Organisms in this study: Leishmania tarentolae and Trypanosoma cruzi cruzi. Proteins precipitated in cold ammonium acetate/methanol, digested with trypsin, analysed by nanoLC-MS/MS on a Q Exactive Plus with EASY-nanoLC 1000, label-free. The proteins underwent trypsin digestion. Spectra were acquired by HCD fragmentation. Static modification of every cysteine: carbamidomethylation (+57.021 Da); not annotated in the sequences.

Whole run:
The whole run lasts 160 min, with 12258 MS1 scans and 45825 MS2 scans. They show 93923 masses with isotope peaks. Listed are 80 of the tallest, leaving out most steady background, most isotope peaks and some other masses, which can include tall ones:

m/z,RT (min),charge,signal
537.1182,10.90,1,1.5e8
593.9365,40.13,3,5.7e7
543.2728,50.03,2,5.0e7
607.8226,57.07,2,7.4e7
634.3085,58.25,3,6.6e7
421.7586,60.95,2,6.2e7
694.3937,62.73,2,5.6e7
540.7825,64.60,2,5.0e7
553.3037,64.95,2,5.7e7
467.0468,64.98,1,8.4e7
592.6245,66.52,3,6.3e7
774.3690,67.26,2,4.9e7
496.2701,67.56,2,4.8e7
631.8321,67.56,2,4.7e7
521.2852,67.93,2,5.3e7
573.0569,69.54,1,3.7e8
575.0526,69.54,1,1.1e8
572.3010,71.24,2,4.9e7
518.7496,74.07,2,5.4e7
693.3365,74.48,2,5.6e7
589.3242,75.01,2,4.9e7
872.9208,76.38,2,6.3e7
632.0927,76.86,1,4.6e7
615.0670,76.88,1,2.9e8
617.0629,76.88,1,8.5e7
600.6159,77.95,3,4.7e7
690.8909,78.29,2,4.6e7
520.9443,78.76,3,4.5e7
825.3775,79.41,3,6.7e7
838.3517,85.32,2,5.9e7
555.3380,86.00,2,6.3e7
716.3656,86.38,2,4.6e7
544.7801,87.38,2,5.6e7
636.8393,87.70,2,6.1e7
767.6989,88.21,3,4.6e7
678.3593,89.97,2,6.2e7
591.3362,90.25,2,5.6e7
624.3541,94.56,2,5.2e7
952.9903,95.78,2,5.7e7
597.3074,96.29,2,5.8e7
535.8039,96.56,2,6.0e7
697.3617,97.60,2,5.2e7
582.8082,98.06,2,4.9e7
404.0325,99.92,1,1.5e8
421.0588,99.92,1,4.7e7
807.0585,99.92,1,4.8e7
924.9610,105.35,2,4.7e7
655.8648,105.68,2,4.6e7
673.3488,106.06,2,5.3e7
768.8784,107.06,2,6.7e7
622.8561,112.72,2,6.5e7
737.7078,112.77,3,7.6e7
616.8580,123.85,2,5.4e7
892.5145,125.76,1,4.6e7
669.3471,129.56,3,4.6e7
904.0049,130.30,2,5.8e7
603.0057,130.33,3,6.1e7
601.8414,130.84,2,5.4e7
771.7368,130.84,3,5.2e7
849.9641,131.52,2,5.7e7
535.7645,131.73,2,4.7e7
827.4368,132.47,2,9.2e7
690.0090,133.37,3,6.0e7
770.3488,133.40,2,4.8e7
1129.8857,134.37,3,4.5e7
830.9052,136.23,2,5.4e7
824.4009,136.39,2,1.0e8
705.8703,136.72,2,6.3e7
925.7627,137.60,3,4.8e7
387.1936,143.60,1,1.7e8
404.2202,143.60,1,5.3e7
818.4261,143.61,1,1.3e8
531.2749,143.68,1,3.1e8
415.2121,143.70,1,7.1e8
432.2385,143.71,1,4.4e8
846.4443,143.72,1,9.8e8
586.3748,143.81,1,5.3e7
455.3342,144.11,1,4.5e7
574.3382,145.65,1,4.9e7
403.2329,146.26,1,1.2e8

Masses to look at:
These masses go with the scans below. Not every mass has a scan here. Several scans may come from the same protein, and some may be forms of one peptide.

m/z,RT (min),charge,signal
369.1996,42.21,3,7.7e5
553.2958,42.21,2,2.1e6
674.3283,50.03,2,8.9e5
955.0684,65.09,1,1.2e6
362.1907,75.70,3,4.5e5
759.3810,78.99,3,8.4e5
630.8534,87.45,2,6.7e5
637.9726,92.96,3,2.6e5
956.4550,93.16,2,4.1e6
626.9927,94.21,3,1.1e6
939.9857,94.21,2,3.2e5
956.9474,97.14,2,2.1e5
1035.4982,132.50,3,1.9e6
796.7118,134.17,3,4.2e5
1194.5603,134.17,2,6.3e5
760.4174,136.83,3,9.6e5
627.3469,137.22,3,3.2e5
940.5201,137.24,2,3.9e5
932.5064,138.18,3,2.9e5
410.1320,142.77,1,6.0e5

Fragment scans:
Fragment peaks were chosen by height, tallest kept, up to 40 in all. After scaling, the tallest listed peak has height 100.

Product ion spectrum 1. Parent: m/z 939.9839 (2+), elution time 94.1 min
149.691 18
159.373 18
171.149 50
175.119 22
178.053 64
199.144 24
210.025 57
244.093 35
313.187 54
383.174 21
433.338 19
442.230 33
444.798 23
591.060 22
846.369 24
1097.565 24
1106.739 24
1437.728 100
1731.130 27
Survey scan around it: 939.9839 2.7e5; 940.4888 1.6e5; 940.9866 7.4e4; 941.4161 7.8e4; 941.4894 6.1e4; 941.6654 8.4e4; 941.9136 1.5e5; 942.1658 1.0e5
Peak assignments: 1097.565 y10 | 1437.728 y14 | 199.144 b2 | 313.187 b3 | 442.230 b4 | 171.149 a2 | 244.093 int NE
Best match: VVNEPTAAALAYGMDKTK
Reliability: 0.60

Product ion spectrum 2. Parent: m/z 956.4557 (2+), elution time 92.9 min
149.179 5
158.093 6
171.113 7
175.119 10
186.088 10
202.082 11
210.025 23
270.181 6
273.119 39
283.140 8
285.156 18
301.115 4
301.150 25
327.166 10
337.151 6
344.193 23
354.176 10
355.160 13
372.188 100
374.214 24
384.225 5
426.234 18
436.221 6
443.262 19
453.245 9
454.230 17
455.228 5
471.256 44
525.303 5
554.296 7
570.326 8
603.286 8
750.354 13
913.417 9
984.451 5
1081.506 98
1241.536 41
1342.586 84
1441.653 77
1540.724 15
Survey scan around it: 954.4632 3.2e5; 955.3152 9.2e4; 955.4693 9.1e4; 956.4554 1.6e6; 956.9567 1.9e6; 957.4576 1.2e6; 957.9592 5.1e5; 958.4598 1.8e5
Peak assignments: 175.119 y1 | 374.214 y3 | 603.286 y5 | 750.354 y6 | 913.417 y7 | 984.451 y8 | 1081.506 y9 | 1241.536 y10 | 1342.586 y11 | 1441.653 y12 | 1540.724 y13 | 301.150 b3 | 372.188 b4 | 471.256 b5 | 570.326 b6 | 158.093 y1-NH3 | 283.140 b3-H2O | 354.176 b4-H2O | 355.160 b4-NH3 | 453.245 b5-H2O | 454.230 b5-NH3 | 344.193 a4 | 443.262 a5 | 171.113 int AV | 186.088 int NA | 202.082 int SN | 270.181 int AVV | 273.119 int SNA | 285.156 int NAV | 301.115 int NDA | 384.225 int NAVV
Best match: VSNAVVTCPAYFNDAQR
Reliability: 0.99

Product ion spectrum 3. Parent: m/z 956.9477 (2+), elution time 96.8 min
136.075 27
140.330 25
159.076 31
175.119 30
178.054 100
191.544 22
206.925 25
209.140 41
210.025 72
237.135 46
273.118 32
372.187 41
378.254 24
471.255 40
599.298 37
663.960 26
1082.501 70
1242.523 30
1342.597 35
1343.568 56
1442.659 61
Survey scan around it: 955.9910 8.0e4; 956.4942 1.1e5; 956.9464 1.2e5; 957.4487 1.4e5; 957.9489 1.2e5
Relative to scan 2, the neutral mass is about 0.98 Da heavier. The peaks in common include that scan's b4, b5 and y1. Moved by the same mass: that scan's y9 to 1082.501, y10 to 1242.523, y11 to 1343.568.
Peak assignments: 175.119 y1 | 1082.501 y9 | 1242.523 y10 | 1343.568 y11 | 372.187 b4 | 471.255 b5 | 273.118 int SNA | 136.075 immonium Y
Best match: VSNAVVTCPAYFN[Deamidated]DAQR
Reliability: 0.70
Close rivals: VSNAVVTCPAYFNDAQ[Deamidated]R [0.15]

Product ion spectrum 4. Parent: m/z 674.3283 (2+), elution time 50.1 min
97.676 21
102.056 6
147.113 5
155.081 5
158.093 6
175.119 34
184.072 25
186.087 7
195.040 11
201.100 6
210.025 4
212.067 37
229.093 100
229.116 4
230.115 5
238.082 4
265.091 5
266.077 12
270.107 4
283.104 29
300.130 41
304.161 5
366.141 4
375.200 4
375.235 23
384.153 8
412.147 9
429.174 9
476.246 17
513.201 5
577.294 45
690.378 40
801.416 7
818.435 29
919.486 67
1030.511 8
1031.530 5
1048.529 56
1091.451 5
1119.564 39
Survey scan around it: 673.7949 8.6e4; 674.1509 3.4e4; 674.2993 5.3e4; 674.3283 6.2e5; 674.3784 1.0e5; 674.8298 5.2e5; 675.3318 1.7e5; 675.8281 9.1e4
Peak assignments: 175.119 y1 | 304.161 y2 | 375.200 y3 | 476.246 y4 | 577.294 y5 | 690.378 y6 | 818.435 y7 | 919.486 y8 | 1048.529 y9 | 1119.564 y10 | 229.093 b2 | 300.130 b3 | 429.174 b4 | 158.093 y1-NH3 | 801.416 y7-NH3 | 1030.511 y9-H2O | 212.067 b2-NH3 | 283.104 b3-NH3 | 412.147 b4-NH3 | 201.100 a2 | 186.087 int NA | 230.115 int TQ | 102.056 immonium E
Best match: NNAETQLTTAER
Reliability: 0.99

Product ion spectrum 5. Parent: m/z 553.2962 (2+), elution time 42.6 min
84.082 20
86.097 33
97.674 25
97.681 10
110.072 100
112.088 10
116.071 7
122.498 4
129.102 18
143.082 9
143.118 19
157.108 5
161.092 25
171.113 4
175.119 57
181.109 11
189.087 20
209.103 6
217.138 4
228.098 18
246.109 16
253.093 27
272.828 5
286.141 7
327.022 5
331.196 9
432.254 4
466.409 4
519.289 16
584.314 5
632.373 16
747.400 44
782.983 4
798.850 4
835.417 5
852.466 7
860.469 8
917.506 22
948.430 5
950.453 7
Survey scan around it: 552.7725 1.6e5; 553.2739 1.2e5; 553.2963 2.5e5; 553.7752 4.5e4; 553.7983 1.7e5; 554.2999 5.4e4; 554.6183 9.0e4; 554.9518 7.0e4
Peak assignments: 175.119 y1 | 432.254 y3 | 519.289 y4 | 632.373 y5 | 747.400 y6 | 917.506 y8 | 189.087 b2 | 246.109 b3 | 157.108 y1-H2O | 228.098 b3-H2O | 161.092 a2 | 143.118 int GI-CO | 171.113 int GI | 286.141 int GID | 84.082 immonium K-NH3 | 86.097 immonium L/I | 112.088 immonium R-NH3
Best match: TSGIDLSKER
Reliability: 0.99

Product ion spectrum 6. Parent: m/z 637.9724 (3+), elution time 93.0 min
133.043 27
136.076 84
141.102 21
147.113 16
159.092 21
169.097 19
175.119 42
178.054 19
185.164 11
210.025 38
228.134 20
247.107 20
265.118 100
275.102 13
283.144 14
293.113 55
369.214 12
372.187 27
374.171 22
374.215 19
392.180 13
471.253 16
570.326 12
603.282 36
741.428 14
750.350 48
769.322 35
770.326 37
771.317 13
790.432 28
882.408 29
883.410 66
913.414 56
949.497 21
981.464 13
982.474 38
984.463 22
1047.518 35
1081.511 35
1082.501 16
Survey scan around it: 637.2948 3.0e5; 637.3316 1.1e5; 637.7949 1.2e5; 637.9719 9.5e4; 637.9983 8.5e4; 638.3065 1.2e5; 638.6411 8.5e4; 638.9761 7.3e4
Same neutral mass as scan 2, at another charge and at about the same time. Recurring here: that scan's b6, y1, y3, y5, y6, y7, y8 and y9.
Peak assignments: 175.119 y1 | 374.215 y3 | 603.282 y5 | 750.350 y6 | 913.414 y7 | 984.463 y8 | 1081.511 y9 | 372.187 b4 | 471.253 b5 | 570.326 b6 | 169.097 b2-H2O | 283.144 b3-H2O | 981.464 b10-H2O | 982.474 b10-NH3 | 133.043 immonium C(cam) | 136.076 immonium Y
Best match: VSNAVVTCPAYFNDAQR
Reliability: 0.99

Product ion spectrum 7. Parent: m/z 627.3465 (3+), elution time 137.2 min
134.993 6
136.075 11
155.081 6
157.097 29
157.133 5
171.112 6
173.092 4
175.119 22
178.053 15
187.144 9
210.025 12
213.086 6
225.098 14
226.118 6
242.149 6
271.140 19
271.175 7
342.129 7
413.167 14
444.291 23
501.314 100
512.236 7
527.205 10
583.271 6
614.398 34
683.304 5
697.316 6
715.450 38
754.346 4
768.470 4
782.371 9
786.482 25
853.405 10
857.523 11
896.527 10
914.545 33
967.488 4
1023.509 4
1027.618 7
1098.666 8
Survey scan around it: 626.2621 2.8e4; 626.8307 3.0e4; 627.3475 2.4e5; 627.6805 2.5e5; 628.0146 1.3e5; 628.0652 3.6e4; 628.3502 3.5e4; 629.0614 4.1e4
Peak assignments: 175.119 y1 | 444.291 y4 | 501.314 y5 | 614.398 y6 | 715.450 y7 | 786.482 y8 | 857.523 y9 | 914.545 y10 | 1027.618 y11 | 1098.666 y12 | 157.097 b2 | 271.140 b3 | 683.304 b7 | 782.371 b8 | 853.405 b9 | 1023.509 b11 | 271.175 y2-NH3 | 768.470 y8-H2O | 896.527 y10-H2O | 155.081 int AT-H2O | 171.112 int AV | 173.092 int AT | 213.086 int PD | 242.149 int AVA | 342.129 int PDE | 413.167 int PDEA | 512.236 int PDEAV | 583.271 int PDEAVA
Best match: GVNPDEAVALGAATLGGVLR
Reliability: 0.99

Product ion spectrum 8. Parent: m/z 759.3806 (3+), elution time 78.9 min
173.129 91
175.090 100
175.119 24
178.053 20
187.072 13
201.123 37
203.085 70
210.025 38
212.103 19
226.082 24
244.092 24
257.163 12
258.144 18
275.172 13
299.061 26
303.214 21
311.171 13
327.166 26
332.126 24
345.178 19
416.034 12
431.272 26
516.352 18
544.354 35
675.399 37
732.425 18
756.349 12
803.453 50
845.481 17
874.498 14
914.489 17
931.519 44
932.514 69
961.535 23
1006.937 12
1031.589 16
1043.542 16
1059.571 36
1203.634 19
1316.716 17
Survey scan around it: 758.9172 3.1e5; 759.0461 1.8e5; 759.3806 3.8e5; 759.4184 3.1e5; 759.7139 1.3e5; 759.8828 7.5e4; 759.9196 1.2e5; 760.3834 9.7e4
Peak assignments: 275.172 y2 | 516.352 y4 | 732.425 y6 | 803.453 y7 | 874.498 y8 | 961.535 y9 | 203.085 b2 | 332.126 b3 | 756.349 b7 | 257.163 y2-H2O | 258.144 y2-NH3 | 175.090 a2 | 311.171 int PNV | 327.166 int TDK-H2O | 345.178 int TDK
Best match: AMENPNVSKDDLSAATDKLQK at M+1
Reliability: 0.90

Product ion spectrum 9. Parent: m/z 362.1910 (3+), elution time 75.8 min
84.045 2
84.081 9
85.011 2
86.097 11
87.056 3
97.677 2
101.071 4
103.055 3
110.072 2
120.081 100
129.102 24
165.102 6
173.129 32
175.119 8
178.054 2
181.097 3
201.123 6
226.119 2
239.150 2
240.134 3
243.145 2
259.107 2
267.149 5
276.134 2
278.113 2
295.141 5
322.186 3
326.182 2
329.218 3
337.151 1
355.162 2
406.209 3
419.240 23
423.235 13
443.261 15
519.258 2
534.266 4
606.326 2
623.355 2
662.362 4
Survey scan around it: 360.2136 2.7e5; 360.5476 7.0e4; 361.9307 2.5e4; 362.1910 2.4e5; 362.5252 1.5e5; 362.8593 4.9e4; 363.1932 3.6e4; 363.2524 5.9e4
Peak assignments: 175.119 y1 | 322.186 y2 | 419.240 y3 | 534.266 y4 | 662.362 y5 | 295.141 b2 | 267.149 a2 | 276.134 int FQ | 519.258 int FQKD | 84.045 immonium Q-NH3 | 84.081 immonium K-NH3 | 101.071 immonium Q | 120.081 immonium F
Best match: FFQKDPFR
Reliability: 0.99

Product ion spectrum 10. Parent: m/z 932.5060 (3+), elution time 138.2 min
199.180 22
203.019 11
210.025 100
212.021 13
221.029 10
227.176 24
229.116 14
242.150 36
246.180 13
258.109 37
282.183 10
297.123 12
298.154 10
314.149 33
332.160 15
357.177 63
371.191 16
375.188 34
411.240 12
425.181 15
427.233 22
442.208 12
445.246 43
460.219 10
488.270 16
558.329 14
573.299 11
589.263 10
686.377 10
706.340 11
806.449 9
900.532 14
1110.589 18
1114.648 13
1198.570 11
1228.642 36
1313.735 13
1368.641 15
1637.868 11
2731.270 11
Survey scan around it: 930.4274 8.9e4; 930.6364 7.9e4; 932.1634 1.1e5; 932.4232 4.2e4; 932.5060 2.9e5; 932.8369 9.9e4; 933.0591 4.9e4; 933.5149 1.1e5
Peak assignments: 246.180 y2 | 900.532 y9 | 1114.648 y11 | 1313.735 y14 | 1198.570 b11 | 1368.641 b13 | 332.160 a3
Best match: DPFRGVNPDEAVALGAATLGGVLRGDVK at M+1
Reliability: 0.60

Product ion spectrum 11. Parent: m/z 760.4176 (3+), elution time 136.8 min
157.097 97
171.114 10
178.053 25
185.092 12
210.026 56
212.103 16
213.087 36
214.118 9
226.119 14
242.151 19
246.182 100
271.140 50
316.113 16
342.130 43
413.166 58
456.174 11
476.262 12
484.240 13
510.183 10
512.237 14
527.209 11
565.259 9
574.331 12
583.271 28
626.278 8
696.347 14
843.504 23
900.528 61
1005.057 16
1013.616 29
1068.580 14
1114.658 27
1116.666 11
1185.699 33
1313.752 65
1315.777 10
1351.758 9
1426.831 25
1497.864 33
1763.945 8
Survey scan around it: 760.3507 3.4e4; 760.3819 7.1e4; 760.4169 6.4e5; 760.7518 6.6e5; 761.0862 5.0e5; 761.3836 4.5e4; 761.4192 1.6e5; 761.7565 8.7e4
Against scan 7, the neutral mass is about 399.21 Da heavier. Recurring here: that scan's b2 and b3. Shifted by that mass: scan 7's y1 to 574.331 (y5 here), y4 to 843.504 (y8 here), y5 to 900.528 (y9 here), y6 to 1013.616 (y10 here), y7 to 1114.658 (y11 here).
Peak assignments: 246.182 y2 | 574.331 y5 | 843.504 y8 | 900.528 y9 | 1013.616 y10 | 1114.658 y11 | 1185.699 y12 | 1313.752 y14 | 1426.831 y15 | 1497.864 y16 | 1005.057 y21^2 | 157.097 b2 | 271.140 b3 | 171.114 int AV | 185.092 int PD-CO | 212.103 int NP | 213.087 int PD | 214.118 int VN | 242.151 int AVA | 316.113 int DEA | 342.130 int PDE | 413.166 int PDEA | 456.174 int NPDE | 512.237 int PDEAV | 583.271 int PDEAVA
Best match: GVNPDEAVALGAATLGGVLRGDVK
Reliability: 0.99

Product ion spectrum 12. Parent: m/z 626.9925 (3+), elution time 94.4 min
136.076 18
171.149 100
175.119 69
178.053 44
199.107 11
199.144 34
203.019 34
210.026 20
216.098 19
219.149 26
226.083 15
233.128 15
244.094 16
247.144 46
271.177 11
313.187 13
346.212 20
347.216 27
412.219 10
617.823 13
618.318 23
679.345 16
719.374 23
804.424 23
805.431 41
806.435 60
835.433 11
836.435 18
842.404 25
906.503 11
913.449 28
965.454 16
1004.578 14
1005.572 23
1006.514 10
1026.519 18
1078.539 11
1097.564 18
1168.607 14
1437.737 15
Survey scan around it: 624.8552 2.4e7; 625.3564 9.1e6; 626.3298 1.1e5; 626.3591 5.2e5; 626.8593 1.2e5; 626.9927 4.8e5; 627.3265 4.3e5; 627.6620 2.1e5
Peak assignments: 679.345 y6 | 842.404 y7 | 913.449 y8 | 1026.519 y9 | 1097.564 y10 | 1168.607 y11 | 1437.737 y14 | 719.374 y14^2 | 199.144 b2 | 313.187 b3 | 835.433 b9-H2O | 171.149 a2 | 412.219 int PTAAA | 136.076 immonium Y
Best match: VVNEPTAAALAYGMDKTK
Reliability: 0.99

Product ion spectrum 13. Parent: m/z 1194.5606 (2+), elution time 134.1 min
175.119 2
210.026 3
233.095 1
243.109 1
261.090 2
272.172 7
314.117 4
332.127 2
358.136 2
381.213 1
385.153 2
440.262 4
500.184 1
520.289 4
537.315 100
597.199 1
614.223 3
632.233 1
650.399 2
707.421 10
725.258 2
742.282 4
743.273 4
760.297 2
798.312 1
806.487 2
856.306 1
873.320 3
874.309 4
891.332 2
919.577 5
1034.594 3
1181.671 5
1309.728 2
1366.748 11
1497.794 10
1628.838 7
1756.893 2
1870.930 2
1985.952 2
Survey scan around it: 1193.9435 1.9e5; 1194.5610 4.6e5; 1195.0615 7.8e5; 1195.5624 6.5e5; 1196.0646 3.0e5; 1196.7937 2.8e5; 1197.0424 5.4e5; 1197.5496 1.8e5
Peak assignments: 175.119 y1 | 272.172 y2 | 440.262 y4 | 537.315 y5 | 650.399 y6 | 707.421 y7 | 806.487 y8 | 919.577 y9 | 1034.594 y10 | 1181.671 y11 | 1309.728 y12 | 1366.748 y13 | 1497.794 y14 | 1628.838 y15 | 1756.893 y16 | 1870.930 y17 | 1985.952 y18 | 261.090 b2 | 332.127 b3 | 632.233 b6 | 760.297 b7 | 891.332 b8 | 520.289 y5-NH3 | 314.117 b3-H2O | 385.153 b4-H2O | 500.184 b5-H2O | 614.223 b6-H2O | 742.282 b7-H2O | 743.273 b7-NH3 | 873.320 b8-H2O | 874.309 b8-NH3 | 233.095 a2 | 243.109 int NQ | 358.136 int DNQ
Best match: EMAADNQMMGQFDLVGIPPAPR
Reliability: 0.99

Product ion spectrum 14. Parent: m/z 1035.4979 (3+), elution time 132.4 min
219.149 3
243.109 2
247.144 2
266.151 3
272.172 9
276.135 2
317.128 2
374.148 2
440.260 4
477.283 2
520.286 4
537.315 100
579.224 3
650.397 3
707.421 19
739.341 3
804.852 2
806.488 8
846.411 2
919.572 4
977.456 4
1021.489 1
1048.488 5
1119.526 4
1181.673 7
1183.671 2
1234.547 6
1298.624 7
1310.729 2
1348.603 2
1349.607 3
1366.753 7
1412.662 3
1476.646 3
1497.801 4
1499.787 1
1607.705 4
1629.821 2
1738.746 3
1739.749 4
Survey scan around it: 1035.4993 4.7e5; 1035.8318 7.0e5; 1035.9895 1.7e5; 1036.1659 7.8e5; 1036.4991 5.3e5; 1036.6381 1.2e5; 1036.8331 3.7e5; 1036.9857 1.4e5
Relative to scan 13, the neutral mass is about 716.37 Da heavier. The peaks in common include that scan's y5, y6, y7, y8, y9, y11, y13 and y14. Shifted by that mass: that scan's b2 to 977.456 (b8 here), b3 to 1048.488 (b9 here), b6 to 1348.603 (b12 here), b7 to 1476.646 (b13 here), b8 to 1607.705 (b14 here).
Peak assignments: 272.172 y2 | 440.260 y4 | 537.315 y5 | 650.397 y6 | 707.421 y7 | 806.488 y8 | 919.572 y9 | 1181.673 y11 | 1366.753 y13 | 1497.801 y14 | 247.144 b2 | 846.411 b7 | 977.456 b8 | 1048.488 b9 | 1119.526 b10 | 1234.547 b11 | 1348.603 b12 | 1476.646 b13 | 1607.705 b14 | 1738.746 b15 | 520.286 y5-NH3 | 219.149 a2 | 243.109 int NQ | 266.151 int PPA | 276.135 int FQ | 317.128 int MGQ | 374.148 int NQM | 1349.607 b12+i | 1739.749 b15+i
Best match: VFQGEREMAADNQMMGQFDLVGIPPAPR
Reliability: 0.99

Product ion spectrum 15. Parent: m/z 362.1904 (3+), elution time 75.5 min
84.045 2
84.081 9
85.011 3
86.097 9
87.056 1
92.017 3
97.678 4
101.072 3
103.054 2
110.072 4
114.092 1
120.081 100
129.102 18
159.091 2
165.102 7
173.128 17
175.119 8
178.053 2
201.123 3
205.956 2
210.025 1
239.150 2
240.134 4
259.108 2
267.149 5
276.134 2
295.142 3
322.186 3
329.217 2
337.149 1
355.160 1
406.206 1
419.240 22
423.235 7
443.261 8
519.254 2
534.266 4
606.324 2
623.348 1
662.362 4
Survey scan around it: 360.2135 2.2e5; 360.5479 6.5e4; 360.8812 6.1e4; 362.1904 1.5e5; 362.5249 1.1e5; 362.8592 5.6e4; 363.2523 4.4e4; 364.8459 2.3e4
The same precursor as scan 9 and at about the same time. Shared peaks include that scan's b2, y1, y2, y3, y4 and y5.
Peak assignments: 175.119 y1 | 322.186 y2 | 419.240 y3 | 534.266 y4 | 662.362 y5 | 295.142 b2 | 267.149 a2 | 276.134 int FQ | 519.254 int FQKD | 84.045 immonium Q-NH3 | 84.081 immonium K-NH3 | 101.072 immonium Q | 120.081 immonium F
Best match: FFQKDPFR
Reliability: 0.99

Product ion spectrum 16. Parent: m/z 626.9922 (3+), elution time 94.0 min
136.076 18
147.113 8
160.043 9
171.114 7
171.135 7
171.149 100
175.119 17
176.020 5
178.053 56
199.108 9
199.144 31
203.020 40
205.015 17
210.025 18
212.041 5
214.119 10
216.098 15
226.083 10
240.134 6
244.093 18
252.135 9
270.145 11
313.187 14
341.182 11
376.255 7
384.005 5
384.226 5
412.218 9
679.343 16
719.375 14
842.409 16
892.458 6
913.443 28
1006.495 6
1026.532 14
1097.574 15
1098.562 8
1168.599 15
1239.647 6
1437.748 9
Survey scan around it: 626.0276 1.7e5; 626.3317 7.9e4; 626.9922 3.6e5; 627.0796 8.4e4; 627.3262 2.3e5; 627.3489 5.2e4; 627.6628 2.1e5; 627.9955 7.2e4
The same precursor as scan 12 and at about the same time. The peaks in common include that scan's y6, y7, y8, y9, y10, y11, y14 and y14^2.
Peak assignments: 147.113 y1 | 376.255 y3 | 679.343 y6 | 842.409 y7 | 913.443 y8 | 1026.532 y9 | 1097.574 y10 | 1168.599 y11 | 1239.647 y12 | 1437.748 y14 | 719.375 y14^2 | 199.144 b2 | 313.187 b3 | 171.149 a2 | 171.114 int PT-CO | 199.108 int PT | 214.119 int VN | 216.098 int NE-CO | 226.083 int NE-H2O | 244.093 int NE | 252.135 int PTA-H2O | 270.145 int PTA | 341.182 int PTAA | 412.218 int PTAAA | 136.076 immonium Y
Best match: VVNEPTAAALAYGMDKTK
Reliability: 0.99

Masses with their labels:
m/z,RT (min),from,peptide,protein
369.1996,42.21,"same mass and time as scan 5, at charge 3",TSGIDLSKER,"Heat shock 70-related protein 1, mitochondrial, putative (A0A640KMB0)"
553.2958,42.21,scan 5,TSGIDLSKER,"Heat shock 70-related protein 1, mitochondrial, putative (A0A640KMB0)"
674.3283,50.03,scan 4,NNAETQLTTAER,"Heat shock 70-related protein 1, mitochondrial, putative (A0A640KMB0)"
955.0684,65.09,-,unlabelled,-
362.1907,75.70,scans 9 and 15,FFQKDPFR,"Heat shock 70-related protein 1, mitochondrial, putative (A0A640KMB0)"
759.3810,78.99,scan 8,AMENPNVSKDDLSAATDKLQK at M+1,"Heat shock 70-related protein 1, mitochondrial, putative (A0A640KMB0)"
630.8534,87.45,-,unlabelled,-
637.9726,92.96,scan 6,VSNAVVTCPAYFNDAQR,"Heat shock 70-related protein 1, mitochondrial, putative (A0A640KMB0)"
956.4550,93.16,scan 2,VSNAVVTCPAYFNDAQR,"Heat shock 70-related protein 1, mitochondrial, putative (A0A640KMB0)"
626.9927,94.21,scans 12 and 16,VVNEPTAAALAYGMDKTK,"Heat shock 70-related protein 1, mitochondrial, putative (A0A640KMB0)"
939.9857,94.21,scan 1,VVNEPTAAALAYGMDKTK (uncertain),"Heat shock 70-related protein 1, mitochondrial, putative (A0A640KMB0), if the peptide is right"
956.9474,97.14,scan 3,VSNAVVTCPAYFN[Deamidated]DAQR (uncertain),"Heat shock 70-related protein 1, mitochondrial, putative (A0A640KMB0), if the peptide is right"
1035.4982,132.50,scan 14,VFQGEREMAADNQMMGQFDLVGIPPAPR,"Heat shock 70-related protein 1, mitochondrial, putative (A0A640KMB0)"
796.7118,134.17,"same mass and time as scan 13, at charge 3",EMAADNQMMGQFDLVGIPPAPR,"Heat shock 70-related protein 1, mitochondrial, putative (A0A640KMB0)"
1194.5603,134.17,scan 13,EMAADNQMMGQFDLVGIPPAPR,"Heat shock 70-related protein 1, mitochondrial, putative (A0A640KMB0)"
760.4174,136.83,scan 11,GVNPDEAVALGAATLGGVLRGDVK,"Heat shock 70-related protein 1, mitochondrial, putative (A0A640KMB0)"
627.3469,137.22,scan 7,GVNPDEAVALGAATLGGVLR,"Heat shock 70-related protein 1, mitochondrial, putative (A0A640KMB0)"
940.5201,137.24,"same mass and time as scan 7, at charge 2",GVNPDEAVALGAATLGGVLR,"Heat shock 70-related protein 1, mitochondrial, putative (A0A640KMB0)"
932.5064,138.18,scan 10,DPFRGVNPDEAVALGAATLGGVLRGDVK at M+1 (uncertain),"Heat shock 70-related protein 1, mitochondrial, putative (A0A640KMB0), if the peptide is right"
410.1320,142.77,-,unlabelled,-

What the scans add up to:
- Scans 2, 4, 5, 6, 7, 8, 9, 11, 12, 13, 14, 15 and 16: 10 peptides of Heat shock 70-related protein 1, mitochondrial, putative (LtaPh_3024981, A0A640KMB0). These scans cover residues 160-176, 193-210, 267-276, 376-407, 460-487, 557-568 and 594-614 of its 660 residues. Scans 1, 3 and 10 may belong here too.